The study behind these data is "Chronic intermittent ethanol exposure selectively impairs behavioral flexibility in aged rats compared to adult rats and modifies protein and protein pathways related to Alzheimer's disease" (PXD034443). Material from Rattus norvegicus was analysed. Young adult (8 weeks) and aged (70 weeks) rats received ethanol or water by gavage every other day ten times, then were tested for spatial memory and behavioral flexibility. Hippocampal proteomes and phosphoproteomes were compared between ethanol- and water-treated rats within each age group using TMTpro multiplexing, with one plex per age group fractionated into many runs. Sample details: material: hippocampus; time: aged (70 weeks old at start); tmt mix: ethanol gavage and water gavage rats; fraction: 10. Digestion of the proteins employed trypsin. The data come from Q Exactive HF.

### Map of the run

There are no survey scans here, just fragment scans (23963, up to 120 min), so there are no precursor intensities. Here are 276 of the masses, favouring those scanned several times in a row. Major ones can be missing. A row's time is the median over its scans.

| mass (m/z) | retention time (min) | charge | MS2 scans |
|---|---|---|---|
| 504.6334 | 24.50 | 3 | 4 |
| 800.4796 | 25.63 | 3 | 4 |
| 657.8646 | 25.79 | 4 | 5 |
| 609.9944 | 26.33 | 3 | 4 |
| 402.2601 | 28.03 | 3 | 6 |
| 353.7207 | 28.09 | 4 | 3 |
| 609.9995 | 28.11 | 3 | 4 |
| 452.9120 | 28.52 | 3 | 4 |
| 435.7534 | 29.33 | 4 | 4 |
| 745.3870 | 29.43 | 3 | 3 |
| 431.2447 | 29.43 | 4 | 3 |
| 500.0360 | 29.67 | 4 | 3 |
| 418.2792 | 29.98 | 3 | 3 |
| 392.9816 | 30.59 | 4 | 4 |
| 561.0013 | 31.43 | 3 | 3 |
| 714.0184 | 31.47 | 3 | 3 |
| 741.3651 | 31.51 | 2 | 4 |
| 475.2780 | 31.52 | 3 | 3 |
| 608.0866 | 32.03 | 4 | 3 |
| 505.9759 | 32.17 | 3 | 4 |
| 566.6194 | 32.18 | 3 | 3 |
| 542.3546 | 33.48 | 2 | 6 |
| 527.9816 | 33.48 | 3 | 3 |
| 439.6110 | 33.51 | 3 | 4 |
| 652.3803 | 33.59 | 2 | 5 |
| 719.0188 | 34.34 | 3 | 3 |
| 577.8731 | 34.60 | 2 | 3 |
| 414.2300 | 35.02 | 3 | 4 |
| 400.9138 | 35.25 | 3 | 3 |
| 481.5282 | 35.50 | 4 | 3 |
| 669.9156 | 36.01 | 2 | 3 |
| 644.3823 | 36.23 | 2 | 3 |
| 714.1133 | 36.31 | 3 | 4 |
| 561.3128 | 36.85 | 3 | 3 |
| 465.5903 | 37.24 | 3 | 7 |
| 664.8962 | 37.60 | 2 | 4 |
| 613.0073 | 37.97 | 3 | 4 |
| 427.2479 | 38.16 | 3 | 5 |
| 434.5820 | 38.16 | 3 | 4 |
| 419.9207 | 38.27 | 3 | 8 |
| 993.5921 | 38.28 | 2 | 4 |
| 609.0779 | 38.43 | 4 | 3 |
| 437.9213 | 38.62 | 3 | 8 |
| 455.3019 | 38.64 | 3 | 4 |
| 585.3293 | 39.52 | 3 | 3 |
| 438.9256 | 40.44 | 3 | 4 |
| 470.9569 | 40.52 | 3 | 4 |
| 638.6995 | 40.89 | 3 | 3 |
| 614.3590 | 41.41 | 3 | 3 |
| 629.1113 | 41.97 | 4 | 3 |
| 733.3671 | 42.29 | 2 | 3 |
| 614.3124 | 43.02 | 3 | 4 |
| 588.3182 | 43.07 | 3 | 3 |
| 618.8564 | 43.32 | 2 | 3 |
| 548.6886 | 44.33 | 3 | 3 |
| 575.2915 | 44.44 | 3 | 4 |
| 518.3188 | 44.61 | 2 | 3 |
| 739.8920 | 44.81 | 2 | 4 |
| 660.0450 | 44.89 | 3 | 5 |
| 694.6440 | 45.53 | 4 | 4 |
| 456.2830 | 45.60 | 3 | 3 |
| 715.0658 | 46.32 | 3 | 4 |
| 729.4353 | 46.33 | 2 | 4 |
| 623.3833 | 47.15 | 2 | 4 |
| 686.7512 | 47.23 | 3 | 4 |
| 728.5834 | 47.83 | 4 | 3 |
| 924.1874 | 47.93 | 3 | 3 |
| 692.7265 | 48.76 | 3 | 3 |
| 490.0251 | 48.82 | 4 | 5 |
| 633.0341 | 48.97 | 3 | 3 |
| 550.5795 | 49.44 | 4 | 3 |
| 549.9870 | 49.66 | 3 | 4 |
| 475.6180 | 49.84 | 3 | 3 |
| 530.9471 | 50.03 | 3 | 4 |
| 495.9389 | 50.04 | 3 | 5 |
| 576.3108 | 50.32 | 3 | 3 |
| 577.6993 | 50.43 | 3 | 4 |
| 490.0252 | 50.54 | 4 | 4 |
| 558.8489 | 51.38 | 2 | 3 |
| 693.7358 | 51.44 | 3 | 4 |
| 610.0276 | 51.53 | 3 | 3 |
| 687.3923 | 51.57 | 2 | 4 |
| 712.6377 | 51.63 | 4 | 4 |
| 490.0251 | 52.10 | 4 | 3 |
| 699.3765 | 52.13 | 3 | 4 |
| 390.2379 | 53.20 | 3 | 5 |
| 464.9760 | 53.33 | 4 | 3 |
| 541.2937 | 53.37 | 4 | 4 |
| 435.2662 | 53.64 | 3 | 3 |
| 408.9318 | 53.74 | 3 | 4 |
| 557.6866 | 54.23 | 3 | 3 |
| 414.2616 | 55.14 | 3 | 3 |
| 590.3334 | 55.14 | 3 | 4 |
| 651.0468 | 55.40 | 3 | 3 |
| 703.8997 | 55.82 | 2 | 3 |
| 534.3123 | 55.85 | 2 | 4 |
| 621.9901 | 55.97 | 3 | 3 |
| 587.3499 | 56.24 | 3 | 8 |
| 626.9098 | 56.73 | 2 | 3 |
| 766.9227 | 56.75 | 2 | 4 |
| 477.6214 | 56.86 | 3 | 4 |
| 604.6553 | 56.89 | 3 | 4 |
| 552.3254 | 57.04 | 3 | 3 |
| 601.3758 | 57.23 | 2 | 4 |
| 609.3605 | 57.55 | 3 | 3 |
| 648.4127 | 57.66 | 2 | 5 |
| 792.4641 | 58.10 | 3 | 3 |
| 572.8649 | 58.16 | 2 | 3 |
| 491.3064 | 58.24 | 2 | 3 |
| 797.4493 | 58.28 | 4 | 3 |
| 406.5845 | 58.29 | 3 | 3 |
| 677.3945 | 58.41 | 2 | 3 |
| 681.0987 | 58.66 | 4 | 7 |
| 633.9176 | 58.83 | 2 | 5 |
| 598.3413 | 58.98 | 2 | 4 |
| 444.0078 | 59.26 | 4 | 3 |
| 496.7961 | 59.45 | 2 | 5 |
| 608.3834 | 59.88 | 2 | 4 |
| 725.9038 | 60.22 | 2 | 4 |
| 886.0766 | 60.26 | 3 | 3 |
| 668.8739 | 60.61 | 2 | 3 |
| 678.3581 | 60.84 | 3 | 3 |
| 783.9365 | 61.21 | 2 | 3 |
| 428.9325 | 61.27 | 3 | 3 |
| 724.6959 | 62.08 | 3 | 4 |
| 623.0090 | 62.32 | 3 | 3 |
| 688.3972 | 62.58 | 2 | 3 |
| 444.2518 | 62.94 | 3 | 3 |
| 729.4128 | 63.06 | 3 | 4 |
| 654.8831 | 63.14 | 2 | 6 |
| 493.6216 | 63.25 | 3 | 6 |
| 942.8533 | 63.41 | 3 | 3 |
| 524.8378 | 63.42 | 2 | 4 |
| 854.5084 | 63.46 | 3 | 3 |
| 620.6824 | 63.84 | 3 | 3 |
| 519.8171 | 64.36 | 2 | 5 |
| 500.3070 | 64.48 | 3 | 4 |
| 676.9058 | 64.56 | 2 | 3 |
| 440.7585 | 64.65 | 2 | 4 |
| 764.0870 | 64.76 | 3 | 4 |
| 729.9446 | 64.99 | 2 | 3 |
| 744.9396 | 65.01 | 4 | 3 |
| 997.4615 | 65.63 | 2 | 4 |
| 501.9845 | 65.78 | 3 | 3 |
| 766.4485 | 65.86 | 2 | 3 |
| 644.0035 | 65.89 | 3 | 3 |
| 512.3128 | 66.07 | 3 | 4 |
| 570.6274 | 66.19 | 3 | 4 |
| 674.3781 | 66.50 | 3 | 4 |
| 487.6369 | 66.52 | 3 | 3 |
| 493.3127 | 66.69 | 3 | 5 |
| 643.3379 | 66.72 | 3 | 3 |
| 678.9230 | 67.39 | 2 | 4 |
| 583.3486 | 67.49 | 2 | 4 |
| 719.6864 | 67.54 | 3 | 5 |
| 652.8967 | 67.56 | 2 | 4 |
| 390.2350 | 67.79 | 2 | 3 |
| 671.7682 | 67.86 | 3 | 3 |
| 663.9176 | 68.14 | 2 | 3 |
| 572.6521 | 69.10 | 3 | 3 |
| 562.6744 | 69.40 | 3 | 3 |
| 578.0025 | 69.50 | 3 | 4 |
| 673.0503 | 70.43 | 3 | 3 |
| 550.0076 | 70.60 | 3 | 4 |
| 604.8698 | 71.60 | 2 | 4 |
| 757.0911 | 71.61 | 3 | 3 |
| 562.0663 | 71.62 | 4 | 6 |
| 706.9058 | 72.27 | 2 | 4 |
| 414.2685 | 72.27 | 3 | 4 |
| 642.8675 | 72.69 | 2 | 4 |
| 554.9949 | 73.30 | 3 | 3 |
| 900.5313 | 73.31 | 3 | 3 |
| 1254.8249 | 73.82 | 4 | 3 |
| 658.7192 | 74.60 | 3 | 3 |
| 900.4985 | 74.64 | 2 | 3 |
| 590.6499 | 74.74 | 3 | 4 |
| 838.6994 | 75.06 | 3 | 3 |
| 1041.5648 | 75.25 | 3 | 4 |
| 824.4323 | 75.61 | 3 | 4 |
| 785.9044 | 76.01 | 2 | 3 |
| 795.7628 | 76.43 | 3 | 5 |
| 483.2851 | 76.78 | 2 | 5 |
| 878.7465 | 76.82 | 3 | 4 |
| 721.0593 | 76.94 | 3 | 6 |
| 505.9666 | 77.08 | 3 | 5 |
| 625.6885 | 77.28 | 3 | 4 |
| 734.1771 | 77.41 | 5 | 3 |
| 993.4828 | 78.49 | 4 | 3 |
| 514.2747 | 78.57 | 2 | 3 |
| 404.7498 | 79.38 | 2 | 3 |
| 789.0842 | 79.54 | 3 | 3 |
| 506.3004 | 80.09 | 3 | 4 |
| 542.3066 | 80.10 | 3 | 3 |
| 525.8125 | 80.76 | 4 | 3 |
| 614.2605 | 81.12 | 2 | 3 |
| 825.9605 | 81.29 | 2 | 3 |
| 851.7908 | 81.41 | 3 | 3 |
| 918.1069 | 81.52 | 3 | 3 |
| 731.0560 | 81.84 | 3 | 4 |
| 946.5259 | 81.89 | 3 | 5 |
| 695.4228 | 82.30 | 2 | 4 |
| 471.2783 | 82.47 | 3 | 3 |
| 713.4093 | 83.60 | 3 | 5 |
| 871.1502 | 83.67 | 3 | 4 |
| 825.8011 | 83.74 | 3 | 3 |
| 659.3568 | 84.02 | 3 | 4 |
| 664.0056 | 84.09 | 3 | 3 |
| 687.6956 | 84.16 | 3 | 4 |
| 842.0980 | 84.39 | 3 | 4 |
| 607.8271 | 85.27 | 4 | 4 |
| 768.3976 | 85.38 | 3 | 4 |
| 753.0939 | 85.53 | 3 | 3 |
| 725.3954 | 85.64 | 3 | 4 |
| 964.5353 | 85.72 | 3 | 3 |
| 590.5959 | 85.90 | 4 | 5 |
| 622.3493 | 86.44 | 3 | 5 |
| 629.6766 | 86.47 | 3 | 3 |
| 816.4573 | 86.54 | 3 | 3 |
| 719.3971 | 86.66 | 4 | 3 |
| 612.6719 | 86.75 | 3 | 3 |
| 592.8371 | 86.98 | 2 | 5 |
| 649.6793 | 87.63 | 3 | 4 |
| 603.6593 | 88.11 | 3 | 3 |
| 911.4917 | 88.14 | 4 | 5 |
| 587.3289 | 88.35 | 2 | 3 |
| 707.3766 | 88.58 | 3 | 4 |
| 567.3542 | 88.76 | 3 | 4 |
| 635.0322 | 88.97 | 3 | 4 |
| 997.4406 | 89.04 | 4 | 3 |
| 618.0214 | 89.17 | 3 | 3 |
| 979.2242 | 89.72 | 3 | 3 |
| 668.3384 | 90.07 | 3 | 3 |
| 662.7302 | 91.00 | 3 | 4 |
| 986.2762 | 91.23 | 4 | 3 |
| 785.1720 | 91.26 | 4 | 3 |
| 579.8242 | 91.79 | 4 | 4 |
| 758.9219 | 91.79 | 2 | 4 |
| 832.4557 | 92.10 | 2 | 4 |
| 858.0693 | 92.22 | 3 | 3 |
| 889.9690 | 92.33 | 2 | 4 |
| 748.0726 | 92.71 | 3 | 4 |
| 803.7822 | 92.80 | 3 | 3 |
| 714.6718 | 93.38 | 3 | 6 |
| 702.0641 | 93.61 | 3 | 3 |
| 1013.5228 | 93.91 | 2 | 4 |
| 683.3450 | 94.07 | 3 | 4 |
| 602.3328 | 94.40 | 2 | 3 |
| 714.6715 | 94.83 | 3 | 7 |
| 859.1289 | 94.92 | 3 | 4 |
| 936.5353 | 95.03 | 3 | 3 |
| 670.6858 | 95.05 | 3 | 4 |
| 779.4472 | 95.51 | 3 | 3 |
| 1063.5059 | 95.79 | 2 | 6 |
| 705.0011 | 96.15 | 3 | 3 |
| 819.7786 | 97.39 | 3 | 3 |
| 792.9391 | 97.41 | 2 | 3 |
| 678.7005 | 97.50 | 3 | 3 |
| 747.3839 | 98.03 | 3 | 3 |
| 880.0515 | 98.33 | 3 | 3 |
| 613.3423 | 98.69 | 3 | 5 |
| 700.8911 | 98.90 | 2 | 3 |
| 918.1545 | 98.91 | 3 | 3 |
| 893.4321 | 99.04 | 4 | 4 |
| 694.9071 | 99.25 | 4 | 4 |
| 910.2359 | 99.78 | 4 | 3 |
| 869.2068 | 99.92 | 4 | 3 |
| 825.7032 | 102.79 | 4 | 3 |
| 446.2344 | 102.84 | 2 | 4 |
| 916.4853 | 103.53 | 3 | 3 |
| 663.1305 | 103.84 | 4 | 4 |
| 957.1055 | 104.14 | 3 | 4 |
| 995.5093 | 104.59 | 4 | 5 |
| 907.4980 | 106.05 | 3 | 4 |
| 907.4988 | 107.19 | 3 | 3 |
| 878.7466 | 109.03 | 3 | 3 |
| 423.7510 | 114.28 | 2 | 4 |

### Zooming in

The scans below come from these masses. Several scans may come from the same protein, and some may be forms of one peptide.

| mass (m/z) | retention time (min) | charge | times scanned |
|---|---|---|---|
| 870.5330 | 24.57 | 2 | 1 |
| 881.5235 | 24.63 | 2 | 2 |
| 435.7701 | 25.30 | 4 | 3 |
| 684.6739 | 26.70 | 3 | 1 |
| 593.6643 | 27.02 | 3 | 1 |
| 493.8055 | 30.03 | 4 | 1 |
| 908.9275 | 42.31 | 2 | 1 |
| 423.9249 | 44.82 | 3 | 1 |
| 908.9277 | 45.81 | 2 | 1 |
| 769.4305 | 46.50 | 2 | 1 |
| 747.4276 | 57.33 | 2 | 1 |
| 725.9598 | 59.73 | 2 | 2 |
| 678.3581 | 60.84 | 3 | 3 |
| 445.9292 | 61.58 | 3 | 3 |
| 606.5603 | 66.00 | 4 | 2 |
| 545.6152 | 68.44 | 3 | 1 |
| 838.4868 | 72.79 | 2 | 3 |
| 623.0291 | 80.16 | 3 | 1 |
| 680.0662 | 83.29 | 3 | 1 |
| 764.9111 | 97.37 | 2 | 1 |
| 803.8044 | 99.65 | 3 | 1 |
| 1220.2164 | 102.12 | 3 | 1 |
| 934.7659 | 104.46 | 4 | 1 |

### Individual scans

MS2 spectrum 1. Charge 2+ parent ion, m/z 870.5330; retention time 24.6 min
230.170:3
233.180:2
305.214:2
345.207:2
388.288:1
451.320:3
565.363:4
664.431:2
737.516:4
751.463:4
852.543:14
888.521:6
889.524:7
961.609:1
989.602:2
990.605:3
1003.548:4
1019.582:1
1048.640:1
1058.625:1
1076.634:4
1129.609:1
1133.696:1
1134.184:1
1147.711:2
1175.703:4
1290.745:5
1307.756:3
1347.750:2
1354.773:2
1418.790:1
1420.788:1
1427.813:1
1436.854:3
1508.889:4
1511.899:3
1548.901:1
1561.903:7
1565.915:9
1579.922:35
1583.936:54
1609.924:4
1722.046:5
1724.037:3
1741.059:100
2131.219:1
Ions assigned: intact tag 305.21; y1 451.32; y2 565.36; y3 664.43; b1 737.52; y4 751.46; b2 852.54; y5 888.52; a3 961.61; b3 989.60; y6 1003.55; a4 1048.64; b4-H2O 1058.63; b4 1076.63; a5 1147.71; b5 1175.70
Likeliest peptide: (+304.21)-K(+304.21)DHSVNK(+304.21) (99%)

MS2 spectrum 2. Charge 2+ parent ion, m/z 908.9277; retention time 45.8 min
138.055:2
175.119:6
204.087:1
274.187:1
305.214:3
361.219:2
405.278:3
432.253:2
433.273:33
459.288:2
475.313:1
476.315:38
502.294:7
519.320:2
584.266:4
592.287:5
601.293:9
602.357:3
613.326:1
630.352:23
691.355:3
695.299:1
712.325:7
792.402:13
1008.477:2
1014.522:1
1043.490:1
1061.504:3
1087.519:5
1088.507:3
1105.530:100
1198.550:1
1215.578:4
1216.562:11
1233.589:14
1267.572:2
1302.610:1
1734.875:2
Ions assigned: y1 175.12; y2 274.19; intact tag 305.21; y3 361.22; a1 405.28; y4 432.25; b1 433.27; b2 584.27; y5 592.29; y6 691.36; b3-NH3 695.30; b3 712.33; y7 792.40; y9 1008.48; y10-H2O 1087.52; y10-NH3 1088.51; y10 1105.53; y11-H2O 1215.58; y11-NH3 1216.56; y11 1233.59
Likeliest peptide: (+304.21)-QC(+47.98)QPTDTVC(+57.02)ASVR (90%)

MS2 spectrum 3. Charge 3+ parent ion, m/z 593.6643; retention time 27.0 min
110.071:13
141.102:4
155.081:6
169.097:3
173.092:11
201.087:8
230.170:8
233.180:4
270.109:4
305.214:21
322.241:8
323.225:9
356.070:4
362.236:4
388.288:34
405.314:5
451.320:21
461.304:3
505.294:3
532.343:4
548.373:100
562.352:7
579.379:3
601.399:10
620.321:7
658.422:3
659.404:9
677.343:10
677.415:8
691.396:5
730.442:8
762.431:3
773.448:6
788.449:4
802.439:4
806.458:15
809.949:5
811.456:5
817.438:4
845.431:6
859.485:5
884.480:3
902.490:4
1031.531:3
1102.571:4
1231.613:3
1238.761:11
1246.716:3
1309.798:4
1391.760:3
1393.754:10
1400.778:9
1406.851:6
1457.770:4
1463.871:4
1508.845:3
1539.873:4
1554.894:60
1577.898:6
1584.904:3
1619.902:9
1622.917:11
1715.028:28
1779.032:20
Ions assigned: a2 173.09; b2 201.09; internal-DGP 270.11; intact tag 305.21; y1 451.32; y2 548.37; internal-PAK(+304.21) 601.40; internal-GPAK(+304.21) 658.42; y3-H2O 659.40; y3 677.42; internal-K(+304.21)EE 691.40; internal-PAK(+304.21)E 730.44; internal-AK(+304.21)EE 762.43; y4-H2O 788.45; y4 806.46; internal-PAK(+304.21)EE 859.49; b8 1102.57; b9 1231.61; y5 1238.76; y6 1309.80; y7 1406.85; y8 1463.87
Likeliest peptide: AEDGPAK(+304.21)EEPK(+304.21) (99%)

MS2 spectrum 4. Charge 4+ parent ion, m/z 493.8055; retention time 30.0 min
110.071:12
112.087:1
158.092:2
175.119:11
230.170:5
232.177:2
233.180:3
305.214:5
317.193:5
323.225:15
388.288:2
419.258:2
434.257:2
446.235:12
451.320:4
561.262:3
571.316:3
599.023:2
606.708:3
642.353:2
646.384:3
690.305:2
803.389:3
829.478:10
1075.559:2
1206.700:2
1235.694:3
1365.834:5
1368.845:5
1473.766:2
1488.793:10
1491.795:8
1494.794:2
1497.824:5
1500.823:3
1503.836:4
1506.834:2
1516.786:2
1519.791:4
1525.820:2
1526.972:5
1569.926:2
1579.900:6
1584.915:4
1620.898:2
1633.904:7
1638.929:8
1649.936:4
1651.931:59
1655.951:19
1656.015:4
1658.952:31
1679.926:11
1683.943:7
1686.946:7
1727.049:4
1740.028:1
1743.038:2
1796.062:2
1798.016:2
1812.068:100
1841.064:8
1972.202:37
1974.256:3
Ions assigned: immonium R-NH3 112.09; y1-NH3 158.09; y1 175.12; intact tag 305.21; y3 317.19; y4 446.24; y5 561.26; y6 690.31; y7 803.39; y8 1235.69; b5 1526.97; b6 1656.02; b7 1727.05; precursor 1972.20
Likeliest peptide: (+304.21)-K(+304.21)K(+304.21)LEDEAAR (90%)

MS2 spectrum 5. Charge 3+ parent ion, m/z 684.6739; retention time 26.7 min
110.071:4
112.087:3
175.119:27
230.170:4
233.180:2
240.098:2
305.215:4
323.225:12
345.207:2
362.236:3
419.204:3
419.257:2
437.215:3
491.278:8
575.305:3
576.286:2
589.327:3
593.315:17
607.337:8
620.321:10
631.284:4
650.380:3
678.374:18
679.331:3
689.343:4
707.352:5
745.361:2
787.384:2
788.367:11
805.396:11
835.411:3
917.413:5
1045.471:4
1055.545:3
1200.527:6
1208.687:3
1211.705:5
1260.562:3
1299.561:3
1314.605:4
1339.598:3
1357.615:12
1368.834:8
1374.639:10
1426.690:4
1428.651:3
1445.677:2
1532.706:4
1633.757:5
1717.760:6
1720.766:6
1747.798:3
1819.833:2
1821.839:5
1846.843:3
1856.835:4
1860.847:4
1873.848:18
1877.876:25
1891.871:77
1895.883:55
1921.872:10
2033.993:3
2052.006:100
Ions assigned: immonium R-NH3 112.09; y1 175.12; intact tag 305.22; y3-H2O 419.20; b1 419.26; y3 437.22; y4-H2O 575.31; y4-NH3 576.29; b3-H2O 589.33; y4 593.32; b3 607.34; internal-PDRFD 631.28; a4 650.38; b4 678.37; y6-H2O 787.38; y6-NH3 788.37; y6 805.40; y7-NH3 917.41; y8-NH3 1045.47; y10-NH3 1260.56; y11-NH3 1357.62; y11 1374.64; y12-NH3 1428.65; y12 1445.68; y13 1532.71; y14 1633.76; precursor 2052.01
Likeliest peptide: (+304.21)-NTSAPSQQEPDRFDR (99%)

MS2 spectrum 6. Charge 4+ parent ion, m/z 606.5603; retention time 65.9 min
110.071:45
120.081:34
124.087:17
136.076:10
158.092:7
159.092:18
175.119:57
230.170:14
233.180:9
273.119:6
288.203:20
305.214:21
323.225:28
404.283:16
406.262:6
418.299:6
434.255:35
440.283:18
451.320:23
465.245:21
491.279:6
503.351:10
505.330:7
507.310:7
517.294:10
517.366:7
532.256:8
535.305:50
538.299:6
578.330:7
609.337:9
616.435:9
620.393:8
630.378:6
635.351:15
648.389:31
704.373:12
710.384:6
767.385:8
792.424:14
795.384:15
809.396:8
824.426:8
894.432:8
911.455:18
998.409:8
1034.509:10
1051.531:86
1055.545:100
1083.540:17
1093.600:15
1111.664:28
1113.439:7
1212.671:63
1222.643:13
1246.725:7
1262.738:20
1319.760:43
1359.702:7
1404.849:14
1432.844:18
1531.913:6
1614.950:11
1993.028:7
Ions assigned: nothing assigned
Likeliest peptide: none found

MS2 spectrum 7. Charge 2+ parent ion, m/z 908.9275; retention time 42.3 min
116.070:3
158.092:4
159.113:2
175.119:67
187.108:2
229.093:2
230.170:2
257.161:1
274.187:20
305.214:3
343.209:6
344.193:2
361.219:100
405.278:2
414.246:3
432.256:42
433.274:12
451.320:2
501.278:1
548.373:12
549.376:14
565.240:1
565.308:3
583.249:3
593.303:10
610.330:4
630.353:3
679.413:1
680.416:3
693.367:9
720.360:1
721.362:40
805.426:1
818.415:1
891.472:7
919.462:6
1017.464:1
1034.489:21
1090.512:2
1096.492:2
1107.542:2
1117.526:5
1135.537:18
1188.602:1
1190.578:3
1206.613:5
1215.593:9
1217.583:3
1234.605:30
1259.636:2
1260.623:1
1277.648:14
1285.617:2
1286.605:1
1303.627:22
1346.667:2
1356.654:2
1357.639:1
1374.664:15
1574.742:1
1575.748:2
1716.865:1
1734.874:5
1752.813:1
Same precursor as scan 2, but 3 min earlier. A modification may sit on another residue here, which would move the fragments between the two sites. Recurring here: that scan's b1, y1, y2, y3 and y4.
Ions assigned: y1-NH3 158.09; internal-SV-CO 159.11; y1 175.12; internal-SV 187.11; y2-NH3 257.16; y2 274.19; intact tag 305.21; y3-H2O 343.21; y3-NH3 344.19; y3 361.22; a1 405.28; y4-H2O 414.25; y4 432.26; b1 433.27; y5-H2O 565.24; a2 565.31; y5 583.25; b2 593.30; a3 693.37; b3 721.36; b4 818.42; a5 891.47; b5 919.46; b6-NH3 1017.46; b6 1034.49; y10 1096.49; a7 1107.54; b7-H2O 1117.53; b7 1135.54; a8 1206.61; b8-NH3 1217.58; b8 1234.61
Likeliest peptide: (+304.21)-QC(+57.02)QPTDTVC(+47.98)ASVR (90%)

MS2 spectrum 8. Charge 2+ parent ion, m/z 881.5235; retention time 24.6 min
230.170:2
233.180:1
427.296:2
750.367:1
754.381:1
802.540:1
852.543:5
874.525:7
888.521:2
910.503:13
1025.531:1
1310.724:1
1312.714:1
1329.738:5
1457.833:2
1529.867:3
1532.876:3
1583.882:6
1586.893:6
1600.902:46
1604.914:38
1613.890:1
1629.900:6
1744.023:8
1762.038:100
Ions assigned: b2 874.53; y5 888.52; y6 1025.53; precursor 1762.04
Likeliest peptide: (+304.21)-K(+304.21)DHSVNK(+304.21) plus a sodium ion in place of a proton (+21.982 Da), site not determined (40%)

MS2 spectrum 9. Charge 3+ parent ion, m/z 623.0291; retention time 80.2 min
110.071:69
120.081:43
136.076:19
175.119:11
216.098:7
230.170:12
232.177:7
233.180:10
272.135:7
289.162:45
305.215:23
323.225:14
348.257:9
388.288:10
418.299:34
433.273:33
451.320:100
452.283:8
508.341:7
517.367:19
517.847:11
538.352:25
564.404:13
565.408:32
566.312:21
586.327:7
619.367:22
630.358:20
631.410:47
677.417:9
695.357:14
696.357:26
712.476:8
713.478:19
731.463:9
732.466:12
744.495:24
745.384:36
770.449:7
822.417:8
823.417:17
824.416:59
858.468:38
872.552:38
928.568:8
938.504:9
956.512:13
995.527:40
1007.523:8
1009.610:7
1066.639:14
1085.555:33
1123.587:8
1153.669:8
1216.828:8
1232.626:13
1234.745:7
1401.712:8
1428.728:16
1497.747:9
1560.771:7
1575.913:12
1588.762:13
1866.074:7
Ions assigned: nothing assigned
Likeliest peptide: unknown

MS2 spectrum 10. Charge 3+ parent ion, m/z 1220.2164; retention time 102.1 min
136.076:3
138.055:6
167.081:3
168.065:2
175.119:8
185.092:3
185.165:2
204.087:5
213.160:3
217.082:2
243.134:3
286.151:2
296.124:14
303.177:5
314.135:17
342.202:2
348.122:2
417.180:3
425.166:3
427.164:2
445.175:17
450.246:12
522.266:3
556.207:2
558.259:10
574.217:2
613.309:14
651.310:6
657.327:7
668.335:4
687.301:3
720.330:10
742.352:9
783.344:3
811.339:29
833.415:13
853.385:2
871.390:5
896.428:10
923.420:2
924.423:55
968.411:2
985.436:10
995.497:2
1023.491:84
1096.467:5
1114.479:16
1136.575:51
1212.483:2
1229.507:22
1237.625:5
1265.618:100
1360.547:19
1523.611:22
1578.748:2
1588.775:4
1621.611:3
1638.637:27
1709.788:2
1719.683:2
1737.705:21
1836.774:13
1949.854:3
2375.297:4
Ions assigned: immonium Y 136.08; internal-PS-H2O 167.08; y1 175.12; internal-PS 185.09; internal-IV-CO 185.17; internal-IV 213.16; internal-SE 217.08; internal-LE 243.13; y2-NH3 286.15; internal-EPS-H2O 296.12; y2 303.18; internal-EPS 314.14; internal-VLE 342.20; internal-SEM 348.12; internal-PSEM 445.18; y3 450.25; b2 522.27; internal-PSEMI 558.26; y4 613.31; b3 651.31; internal-PSEMIV 657.33; y5 742.35; a4 783.34; b4 811.34; y6-H2O 853.39; y6 871.39; a5 896.43; b5 924.42; y7-NH3 968.41; y7 985.44; a6 995.50; b6 1023.49; y8-H2O 1096.47; y8 1114.48; b7 1136.58; y9-NH3 1212.48; y9 1229.51; a8 1237.63; b8 1265.62; y10 1360.55; y11 1523.61; b11 1578.75; y12-NH3 1621.61; y12 1638.64; b12 1709.79; y13-H2O 1719.68; y13 1737.71; y14 1836.77; y15 1949.85
Likeliest peptide: (+304.21)-GC(+57.02)EC(+57.02)IVLEPSEMIVVDYMDENEEYFQR (99%)

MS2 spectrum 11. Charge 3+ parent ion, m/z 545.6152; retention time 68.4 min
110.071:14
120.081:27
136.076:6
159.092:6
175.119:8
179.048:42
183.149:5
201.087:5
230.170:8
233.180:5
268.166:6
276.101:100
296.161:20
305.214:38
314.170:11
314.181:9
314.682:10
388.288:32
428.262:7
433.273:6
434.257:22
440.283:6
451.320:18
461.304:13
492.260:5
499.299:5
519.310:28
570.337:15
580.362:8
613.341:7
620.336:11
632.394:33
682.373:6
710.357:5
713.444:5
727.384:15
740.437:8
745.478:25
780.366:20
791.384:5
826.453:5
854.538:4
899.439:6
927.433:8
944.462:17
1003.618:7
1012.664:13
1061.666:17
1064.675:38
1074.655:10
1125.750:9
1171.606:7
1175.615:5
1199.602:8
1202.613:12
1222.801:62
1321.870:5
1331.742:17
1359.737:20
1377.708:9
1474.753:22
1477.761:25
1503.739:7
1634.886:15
Ions assigned: immonium F 120.08; immonium W 159.09; y1 179.05; y2 276.10; intact tag 305.21; b1 434.26; b2 620.34; b3 780.37; a4 899.44; b4 927.43; a5 1331.74; b5 1359.74
Likeliest peptide: (+304.21)-EWC(+57.02)FK(+304.21)PC(+57.02) (99%)

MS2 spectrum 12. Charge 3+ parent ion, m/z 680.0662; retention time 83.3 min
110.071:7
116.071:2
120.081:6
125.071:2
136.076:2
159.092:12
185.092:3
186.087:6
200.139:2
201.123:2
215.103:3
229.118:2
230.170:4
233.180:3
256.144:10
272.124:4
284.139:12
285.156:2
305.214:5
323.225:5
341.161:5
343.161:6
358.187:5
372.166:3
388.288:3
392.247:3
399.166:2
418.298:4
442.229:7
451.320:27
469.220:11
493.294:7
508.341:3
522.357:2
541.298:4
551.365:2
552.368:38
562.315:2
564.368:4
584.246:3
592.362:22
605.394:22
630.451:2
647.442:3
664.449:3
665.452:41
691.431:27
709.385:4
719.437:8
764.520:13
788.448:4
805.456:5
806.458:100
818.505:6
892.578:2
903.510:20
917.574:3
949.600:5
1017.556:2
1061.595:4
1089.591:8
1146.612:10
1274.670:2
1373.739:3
Ions assigned: immonium W 159.09; internal-GQ 186.09; internal-TV 201.12; internal-VD 215.10; internal-PW-CO 256.14; internal-PW 284.14; internal-GQV 285.16; intact tag 305.21; internal-PWG 341.16; internal-WGQ 372.17; b1 392.25; internal-DPW 399.17; y1 451.32; internal-PWGQ 469.22; b2 493.29; y2 552.37; a3 564.37; b3 592.36; y3-H2O 647.44; y3 665.45; b4 691.43; y4 764.52; b5-H2O 788.45; b5 806.46; y5 892.58; b6 903.51; y6 949.60; a7 1061.60; b7 1089.59; b8 1146.61; b9 1274.67; b10 1373.74
Likeliest peptide: (+304.21)-STVVDPWGQVLTK(+304.21) (99%)

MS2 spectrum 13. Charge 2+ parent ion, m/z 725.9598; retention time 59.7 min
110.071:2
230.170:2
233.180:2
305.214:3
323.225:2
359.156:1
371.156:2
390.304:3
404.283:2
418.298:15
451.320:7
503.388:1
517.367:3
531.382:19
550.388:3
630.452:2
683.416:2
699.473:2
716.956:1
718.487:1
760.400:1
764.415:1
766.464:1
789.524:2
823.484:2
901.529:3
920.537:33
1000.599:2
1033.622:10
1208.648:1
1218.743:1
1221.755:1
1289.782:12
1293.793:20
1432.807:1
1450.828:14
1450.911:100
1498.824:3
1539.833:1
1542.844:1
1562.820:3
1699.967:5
Ions assigned: intact tag 305.21; internal-PGSE 371.16; a1 390.30; b1 418.30; y1 451.32; a2 503.39; b2 531.38; y2 550.39; precursor-H2O++ 716.96; y4 766.46; y5 823.48; b6 901.53; y6 920.54; b7 1000.60; y7 1033.62; precursor 1450.91
Likeliest peptide: (+304.21)-IIPGSEVK(+304.21) (99%)

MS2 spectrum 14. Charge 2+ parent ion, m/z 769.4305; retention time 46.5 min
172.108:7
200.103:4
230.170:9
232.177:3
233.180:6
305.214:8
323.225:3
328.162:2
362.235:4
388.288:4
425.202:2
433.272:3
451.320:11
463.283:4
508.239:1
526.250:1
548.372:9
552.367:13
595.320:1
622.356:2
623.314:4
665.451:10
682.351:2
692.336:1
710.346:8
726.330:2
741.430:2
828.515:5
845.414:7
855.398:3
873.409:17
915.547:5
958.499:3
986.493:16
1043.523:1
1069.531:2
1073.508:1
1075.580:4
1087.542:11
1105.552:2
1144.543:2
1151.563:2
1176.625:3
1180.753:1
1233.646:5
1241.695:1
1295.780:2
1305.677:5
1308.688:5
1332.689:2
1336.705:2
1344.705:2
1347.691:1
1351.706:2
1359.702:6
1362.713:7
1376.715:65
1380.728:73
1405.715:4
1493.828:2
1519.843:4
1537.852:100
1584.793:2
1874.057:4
Ions assigned: intact tag 305.21; b1 362.24; y1 451.32; b2 463.28; y2 552.37; a3 595.32; b3 623.31; y3 665.45; a4 682.35; b4-H2O 692.34; b4 710.35; y4 828.52; a5 845.41; b5-H2O 855.40; b5 873.41; y5 915.55; a6 958.50; b6 986.49; b7-H2O 1069.53; y6 1075.58; b7 1087.54; y7 1176.63; precursor 1537.85
Likeliest peptide: (+304.21)-GTC(+57.02)SYLTK(+304.21) (99%)

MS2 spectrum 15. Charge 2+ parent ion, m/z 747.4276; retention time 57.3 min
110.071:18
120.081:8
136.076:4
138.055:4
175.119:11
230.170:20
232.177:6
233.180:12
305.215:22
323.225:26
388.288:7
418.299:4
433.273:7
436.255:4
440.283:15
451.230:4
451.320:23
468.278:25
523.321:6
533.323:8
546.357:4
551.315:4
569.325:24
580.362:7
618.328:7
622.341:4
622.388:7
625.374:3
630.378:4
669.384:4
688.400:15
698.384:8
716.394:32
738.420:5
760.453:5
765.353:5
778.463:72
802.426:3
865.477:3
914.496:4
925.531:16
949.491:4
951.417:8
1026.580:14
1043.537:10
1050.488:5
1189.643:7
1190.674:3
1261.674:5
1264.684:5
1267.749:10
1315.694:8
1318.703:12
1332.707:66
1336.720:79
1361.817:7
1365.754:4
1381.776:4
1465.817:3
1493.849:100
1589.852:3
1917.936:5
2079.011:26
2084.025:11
Ions assigned: immonium F 120.08; immonium Y 136.08; intact tag 305.22; a1 440.28; y1 451.32; b1 468.28; b2-H2O 551.32; b2 569.33; y2 580.36; a3 688.40; b3-H2O 698.38; b3 716.39; precursor-H2O++ 738.42; y4-H2O 760.45; y4 778.46; b5 914.50; y5 925.53; y6 1026.58; b6 1043.54; precursor 1493.85
Likeliest peptide: (+304.21)-YTFPTEK(+304.21) (99%)

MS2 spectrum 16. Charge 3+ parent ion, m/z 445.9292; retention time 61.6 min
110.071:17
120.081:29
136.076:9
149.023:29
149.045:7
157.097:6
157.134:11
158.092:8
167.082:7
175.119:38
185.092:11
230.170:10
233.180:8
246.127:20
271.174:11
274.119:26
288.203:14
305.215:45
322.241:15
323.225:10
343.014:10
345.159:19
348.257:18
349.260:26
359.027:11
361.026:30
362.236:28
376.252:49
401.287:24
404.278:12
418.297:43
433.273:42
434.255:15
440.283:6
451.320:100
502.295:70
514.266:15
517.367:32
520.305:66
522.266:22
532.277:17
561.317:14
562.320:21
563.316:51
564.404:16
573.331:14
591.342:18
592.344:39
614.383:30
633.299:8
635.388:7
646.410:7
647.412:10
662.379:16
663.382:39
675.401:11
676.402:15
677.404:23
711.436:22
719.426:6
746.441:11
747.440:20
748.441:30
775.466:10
Ions assigned: y1-NH3 158.09; y1 175.12; y2-NH3 271.17; y2 288.20; intact tag 305.22; internal-ALC(+57.02) 345.16; y3 401.29; b1 433.27; b2-H2O 502.30; b2 520.31; y4 561.32; b3-H2O 573.33; b3 591.34; b4 662.38; b5 775.47
Likeliest peptide: (+304.21)-QSAALC(+57.02)LLR (99%)

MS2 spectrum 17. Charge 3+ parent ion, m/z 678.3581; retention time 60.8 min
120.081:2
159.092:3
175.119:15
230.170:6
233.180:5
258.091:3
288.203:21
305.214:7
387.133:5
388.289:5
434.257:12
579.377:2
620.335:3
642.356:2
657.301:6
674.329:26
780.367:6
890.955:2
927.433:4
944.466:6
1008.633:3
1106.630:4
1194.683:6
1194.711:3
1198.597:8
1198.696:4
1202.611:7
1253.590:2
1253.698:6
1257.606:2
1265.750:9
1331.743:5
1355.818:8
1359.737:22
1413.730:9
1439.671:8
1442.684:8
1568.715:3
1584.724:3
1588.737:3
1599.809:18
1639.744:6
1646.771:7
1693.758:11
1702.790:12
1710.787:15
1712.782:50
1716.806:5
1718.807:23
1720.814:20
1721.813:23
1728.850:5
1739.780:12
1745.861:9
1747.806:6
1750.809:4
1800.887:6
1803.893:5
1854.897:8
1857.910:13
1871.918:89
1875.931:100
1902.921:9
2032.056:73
Relative to scan 11, this peptide measures about 398.23 Da heavier. The peaks in common include scan 11's b1, b2, b3, b4 and b5. Shifted by that mass: that scan's y2 to 674.33 (y5 here).
Ions assigned: immonium F 120.08; immonium W 159.09; y1 175.12; y2 288.20; intact tag 305.21; internal-PC(+57.02)E 387.13; b1 434.26; b2 620.34; y5-NH3 657.30; y5 674.33; b3 780.37; b4 927.43; y6 1106.63; y7 1253.70; a5 1331.74; b5 1359.74; y8 1413.73; y9 1599.81; b8-NH3 1728.85; b8 1745.86
Likeliest peptide: (+304.21)-EWC(+57.02)FK(+304.21)PC(+57.02)EIR (99%)

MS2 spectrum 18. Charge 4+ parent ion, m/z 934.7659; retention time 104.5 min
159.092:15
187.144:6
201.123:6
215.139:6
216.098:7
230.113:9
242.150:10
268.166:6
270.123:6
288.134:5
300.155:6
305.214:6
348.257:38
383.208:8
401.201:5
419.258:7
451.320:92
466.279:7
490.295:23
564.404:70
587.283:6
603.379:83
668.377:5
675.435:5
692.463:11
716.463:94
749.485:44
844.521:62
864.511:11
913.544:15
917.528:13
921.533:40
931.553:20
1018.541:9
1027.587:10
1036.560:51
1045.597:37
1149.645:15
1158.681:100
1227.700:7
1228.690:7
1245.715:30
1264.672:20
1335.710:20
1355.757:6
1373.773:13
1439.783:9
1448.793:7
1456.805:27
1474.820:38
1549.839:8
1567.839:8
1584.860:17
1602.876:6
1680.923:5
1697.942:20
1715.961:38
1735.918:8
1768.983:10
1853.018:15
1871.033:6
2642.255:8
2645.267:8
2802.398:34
Ions assigned: immonium W 159.09; internal-TI-CO 187.14; internal-LS 201.12; internal-TI 215.14; internal-QS 216.10; internal-QT 230.11; internal-LQ 242.15; internal-WT-H2O 270.12; internal-WT 288.13; internal-LAD 300.16; intact tag 305.21; internal-TLAD 401.20; b1 419.26; y1 451.32; b2 490.30; y2 564.40; b3 603.38; y3-NH3 675.44; y3 692.46; b4 716.46; y4 749.49; b5 844.52; y5 864.51; b6-H2O 913.54; y6 921.53; b6 931.55; y7-H2O 1018.54; b7-H2O 1027.59; y7 1036.56; b7 1045.60; y8 1149.65; b8 1158.68; b9-H2O 1227.70; b9-NH3 1228.69; b9 1245.72; y9 1264.67; y10 1335.71; b10-H2O 1355.76; b10 1373.77; y11 1448.79; b11-H2O 1456.81; b11 1474.82; y12 1549.84; b12-H2O 1584.86; b12 1602.88; b13-H2O 1697.94; b13 1715.96; y13 1735.92; b14-H2O 1768.98; b15-NH3 1871.03
Likeliest peptide: (+304.21)-NALLQSNLSQTQLATIWTLADIDGDGQLK(+304.21) (99%)

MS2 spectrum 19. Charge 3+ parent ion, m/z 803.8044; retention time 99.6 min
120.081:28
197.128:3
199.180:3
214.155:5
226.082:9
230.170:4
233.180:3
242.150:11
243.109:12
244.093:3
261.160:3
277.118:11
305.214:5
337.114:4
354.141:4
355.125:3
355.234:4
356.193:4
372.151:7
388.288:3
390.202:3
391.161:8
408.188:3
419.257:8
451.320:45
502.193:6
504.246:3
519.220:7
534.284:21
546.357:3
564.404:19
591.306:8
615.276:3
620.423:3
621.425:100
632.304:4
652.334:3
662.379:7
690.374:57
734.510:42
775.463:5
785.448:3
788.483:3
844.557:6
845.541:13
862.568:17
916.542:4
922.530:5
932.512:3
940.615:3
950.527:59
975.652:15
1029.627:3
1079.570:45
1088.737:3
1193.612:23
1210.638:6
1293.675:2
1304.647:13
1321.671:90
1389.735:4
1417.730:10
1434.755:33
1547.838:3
Ions assigned: immonium F 120.08; internal-QL-CO 214.16; internal-EN-H2O 226.08; internal-QL 242.15; internal-NQ 243.11; internal-EN 244.09; internal-LF 261.16; internal-FE 277.12; intact tag 305.21; internal-ENQ-H2O 354.14; internal-QLL 355.23; internal-NQL 356.19; internal-ENQ 372.15; internal-LFE 390.20; internal-FEN 391.16; b1 419.26; y1 451.32; internal-LFEN 504.25; internal-FENQ 519.22; b2 534.28; y2 564.40; b3 591.31; y3 621.43; a4 662.38; b4 690.37; y4 734.51; b5-H2O 785.45; y5-NH3 845.54; y5 862.57; a6 922.53; b6-H2O 932.51; b6 950.53; y6 975.65; b7 1079.57; y7 1088.74; b8 1193.61; a9 1293.68; b9-NH3 1304.65; b9 1321.67; b10-NH3 1417.73; b10 1434.76; b11 1547.84
Likeliest peptide: (+304.21)-NN(+0.98)GVLFENQLLQIGLK(+304.21) (98%)

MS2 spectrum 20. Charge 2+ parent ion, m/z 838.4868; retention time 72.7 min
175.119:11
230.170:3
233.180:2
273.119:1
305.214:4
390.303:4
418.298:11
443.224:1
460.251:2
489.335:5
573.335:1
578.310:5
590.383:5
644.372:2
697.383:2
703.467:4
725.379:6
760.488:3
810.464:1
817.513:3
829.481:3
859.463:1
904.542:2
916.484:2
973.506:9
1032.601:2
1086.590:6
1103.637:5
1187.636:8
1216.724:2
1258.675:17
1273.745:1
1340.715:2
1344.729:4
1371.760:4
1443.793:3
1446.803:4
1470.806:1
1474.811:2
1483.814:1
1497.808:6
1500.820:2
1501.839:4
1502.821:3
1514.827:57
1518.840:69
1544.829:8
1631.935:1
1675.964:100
Ions assigned: y1 175.12; y2-NH3 273.12; intact tag 305.21; a1 390.30; b1 418.30; y4-NH3 443.22; y4 460.25; b2 489.34; y5 573.34; b3 590.38; y6 644.37; b4 703.47; b5 760.49; b6 817.51; precursor-H2O++ 829.48; y8 859.46; b7 904.54; y9 916.48; y10 973.51; b8 1032.60; y11 1086.59; b9 1103.64; y12 1187.64; b10 1216.72; y13 1258.68; b11 1273.75; precursor 1675.96
Likeliest peptide: (+304.21)-LATLGGSQALGLDR (99%)

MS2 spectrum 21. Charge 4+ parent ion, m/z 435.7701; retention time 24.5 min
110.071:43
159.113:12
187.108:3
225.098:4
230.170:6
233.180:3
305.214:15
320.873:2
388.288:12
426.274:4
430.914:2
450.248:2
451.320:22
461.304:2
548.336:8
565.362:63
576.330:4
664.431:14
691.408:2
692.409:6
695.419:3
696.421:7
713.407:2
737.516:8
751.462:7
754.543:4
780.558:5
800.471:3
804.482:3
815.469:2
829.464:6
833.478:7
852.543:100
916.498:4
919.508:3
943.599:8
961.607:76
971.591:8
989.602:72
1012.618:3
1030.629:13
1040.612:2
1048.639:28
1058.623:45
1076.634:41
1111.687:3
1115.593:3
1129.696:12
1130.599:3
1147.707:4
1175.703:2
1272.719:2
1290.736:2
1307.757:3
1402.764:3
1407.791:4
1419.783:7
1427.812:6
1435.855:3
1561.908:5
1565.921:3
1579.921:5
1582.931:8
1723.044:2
Same neutral mass as scan 1, at another charge and at about the same time. Shared peaks include that scan's b2, b3, b4, b5, y1, y2, y3 and y4.
Ions assigned: immonium H 110.07; internal-SV-CO 159.11; internal-SV 187.11; internal-HS 225.10; intact tag 305.21; y1 451.32; y2-NH3 548.34; y2 565.36; y3 664.43; b1 737.52; y4 751.46; b2 852.54; a3 961.61; b3-H2O 971.59; b3 989.60; a4 1048.64; b4-H2O 1058.62; b4 1076.63; a5 1147.71; b5 1175.70; b6-NH3 1272.72
Likeliest peptide: (+304.21)-K(+304.21)DHSVNK(+304.21) (99%)

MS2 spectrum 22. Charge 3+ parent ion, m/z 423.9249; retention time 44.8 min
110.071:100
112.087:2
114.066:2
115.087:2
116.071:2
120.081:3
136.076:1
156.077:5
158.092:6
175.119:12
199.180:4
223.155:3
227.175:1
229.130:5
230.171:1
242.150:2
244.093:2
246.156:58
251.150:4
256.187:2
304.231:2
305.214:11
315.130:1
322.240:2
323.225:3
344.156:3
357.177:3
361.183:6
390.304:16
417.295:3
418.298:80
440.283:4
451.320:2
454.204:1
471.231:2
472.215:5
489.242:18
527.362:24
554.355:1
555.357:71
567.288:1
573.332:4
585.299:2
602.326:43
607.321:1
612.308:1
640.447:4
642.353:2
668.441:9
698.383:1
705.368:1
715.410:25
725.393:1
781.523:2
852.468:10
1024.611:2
Ions assigned: immonium H 110.07; immonium R-NH3 112.09; y1-NH3 158.09; y1 175.12; internal-LL-CO 199.18; internal-HL-CO 223.16; internal-LL 227.18; y2-NH3 229.13; internal-LQ 242.15; internal-QD 244.09; y2 246.16; internal-HL 251.15; intact tag 305.21; internal-QDA 315.13; y3-NH3 344.16; internal-LQD 357.18; y3 361.18; a1 390.30; b1 418.30; y4-H2O 471.23; y4-NH3 472.22; y4 489.24; a2 527.36; b2 555.36; y5-NH3 585.30; y5 602.33; a3 640.45; b3 668.44; y6-NH3 698.38; y6 715.41; b4 781.52; y7 852.47; b6 1024.61
Likeliest peptide: (+304.21)-LHLLQDAR (99%)

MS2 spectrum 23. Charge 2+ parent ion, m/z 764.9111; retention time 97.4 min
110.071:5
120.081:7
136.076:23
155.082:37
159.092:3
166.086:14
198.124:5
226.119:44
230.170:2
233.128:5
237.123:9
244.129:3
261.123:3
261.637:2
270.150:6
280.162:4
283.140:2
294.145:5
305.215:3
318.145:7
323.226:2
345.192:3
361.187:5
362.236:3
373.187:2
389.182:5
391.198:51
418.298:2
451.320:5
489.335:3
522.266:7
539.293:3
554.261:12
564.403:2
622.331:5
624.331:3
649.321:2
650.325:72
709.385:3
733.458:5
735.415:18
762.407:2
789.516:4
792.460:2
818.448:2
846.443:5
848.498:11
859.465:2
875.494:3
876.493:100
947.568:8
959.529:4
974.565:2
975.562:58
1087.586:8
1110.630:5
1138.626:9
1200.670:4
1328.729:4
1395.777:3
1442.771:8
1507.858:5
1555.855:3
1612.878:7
Ions assigned: immonium F 120.08; immonium Y 136.08; internal-PG 155.08; y1 166.09; internal-PGA 226.12; internal-YP-CO 233.13; y2 237.12; internal-YP 261.12; y3 294.15; intact tag 305.22; internal-YPG 318.15; b1 362.24; y4-H2O 373.19; internal-YPGA 389.18; y4 391.20; b2 522.27; y5 554.26; a3 622.33; b3 650.33; a5 848.50; b5-NH3 859.47; b5 876.49; a6 947.57; b6 975.56; a7 1110.63; b7 1138.63
Likeliest peptide: (+304.21)-GC(+57.02)QLLVYPGAF (99%)

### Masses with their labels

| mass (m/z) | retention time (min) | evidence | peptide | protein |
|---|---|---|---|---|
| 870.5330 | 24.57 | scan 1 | (+304.21)-K(+304.21)DHSVNK(+304.21) | Ly6h |
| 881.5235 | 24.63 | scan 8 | (+304.21)-K(+304.21)DHSVNK(+304.21) plus a sodium ion in place of a proton (+21.982 Da), site not determined (only a guess) | Ly6h, if the peptide is right |
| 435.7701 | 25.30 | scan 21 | (+304.21)-K(+304.21)DHSVNK(+304.21) | Ly6h |
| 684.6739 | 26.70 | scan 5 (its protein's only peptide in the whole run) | (+304.21)-NTSAPSQQEPDRFDR | Trpv2 (rests on one peptide) |
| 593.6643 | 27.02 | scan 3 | AEDGPAK(+304.21)EEPK(+304.21) | Gap43 |
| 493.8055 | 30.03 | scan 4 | (+304.21)-K(+304.21)K(+304.21)LEDEAAR | Itsn2 |
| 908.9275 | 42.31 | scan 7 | (+304.21)-QC(+57.02)QPTDTVC(+47.98)ASVR | Ly6h |
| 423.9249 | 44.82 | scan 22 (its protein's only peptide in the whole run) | (+304.21)-LHLLQDAR | Igbp1b (rests on one peptide) |
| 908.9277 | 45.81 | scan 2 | (+304.21)-QC(+47.98)QPTDTVC(+57.02)ASVR | Ly6h |
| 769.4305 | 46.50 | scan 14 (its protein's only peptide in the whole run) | (+304.21)-GTC(+57.02)SYLTK(+304.21) | Phkb (rests on one peptide) |
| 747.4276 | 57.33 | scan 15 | (+304.21)-YTFPTEK(+304.21) | Gda |
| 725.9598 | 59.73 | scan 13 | (+304.21)-IIPGSEVK(+304.21) | Itsn2 |
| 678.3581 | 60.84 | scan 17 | (+304.21)-EWC(+57.02)FK(+304.21)PC(+57.02)EIR | Gda |
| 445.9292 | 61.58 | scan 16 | (+304.21)-QSAALC(+57.02)LLR | Ap2a2 |
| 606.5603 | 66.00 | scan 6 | not assigned | - |
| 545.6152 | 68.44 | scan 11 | (+304.21)-EWC(+57.02)FK(+304.21)PC(+57.02) | Gda |
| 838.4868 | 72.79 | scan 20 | (+304.21)-LATLGGSQALGLDR | Gda |
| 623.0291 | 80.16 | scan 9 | not assigned | - |
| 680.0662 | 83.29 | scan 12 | (+304.21)-STVVDPWGQVLTK(+304.21) | Nit2 |
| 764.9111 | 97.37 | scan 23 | (+304.21)-GC(+57.02)QLLVYPGAF | Nit2 |
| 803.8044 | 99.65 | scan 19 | (+304.21)-NN(+0.98)GVLFENQLLQIGLK(+304.21) | Ap2a2 |
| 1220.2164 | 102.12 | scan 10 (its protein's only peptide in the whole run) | (+304.21)-GC(+57.02)EC(+57.02)IVLEPSEMIVVDYMDENEEYFQR | Rapgef2 (rests on one peptide) |
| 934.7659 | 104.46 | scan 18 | (+304.21)-NALLQSNLSQTQLATIWTLADIDGDGQLK(+304.21) | Itsn2 |

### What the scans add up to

- Scans 1, 2, 7 and 21: 2 peptides of Lymphocyte antigen 6H (Ly6h, F1LNW6). These scans cover residues 225-237 and 246-252 of its 321 residues. Scan 8 may belong here too.
- Scans 4, 13 and 18: 3 peptides of Intersectin 2 (Itsn2, A0A8I6A8K6). These scans cover residues 271-299, 720-728 and 972-979 of its 1716 residues.
- Scans 11, 15, 17 and 20: 4 peptides of Guanine deaminase (Gda, Q9WTT6). These scans cover residues 57-66, 106-112 and 371-384 of its 454 residues.
- Scans 12 and 23: 2 peptides of Omega-amidase NIT2 (Nit2, Q497B0). These scans cover residues 169-179 and 222-234 of its 276 residues.
- Scans 16 and 19: 2 peptides of AP-2 complex subunit alpha-2 (Ap2a2, P18484). These scans cover residues 166-174 and 712-727 of its 938 residues.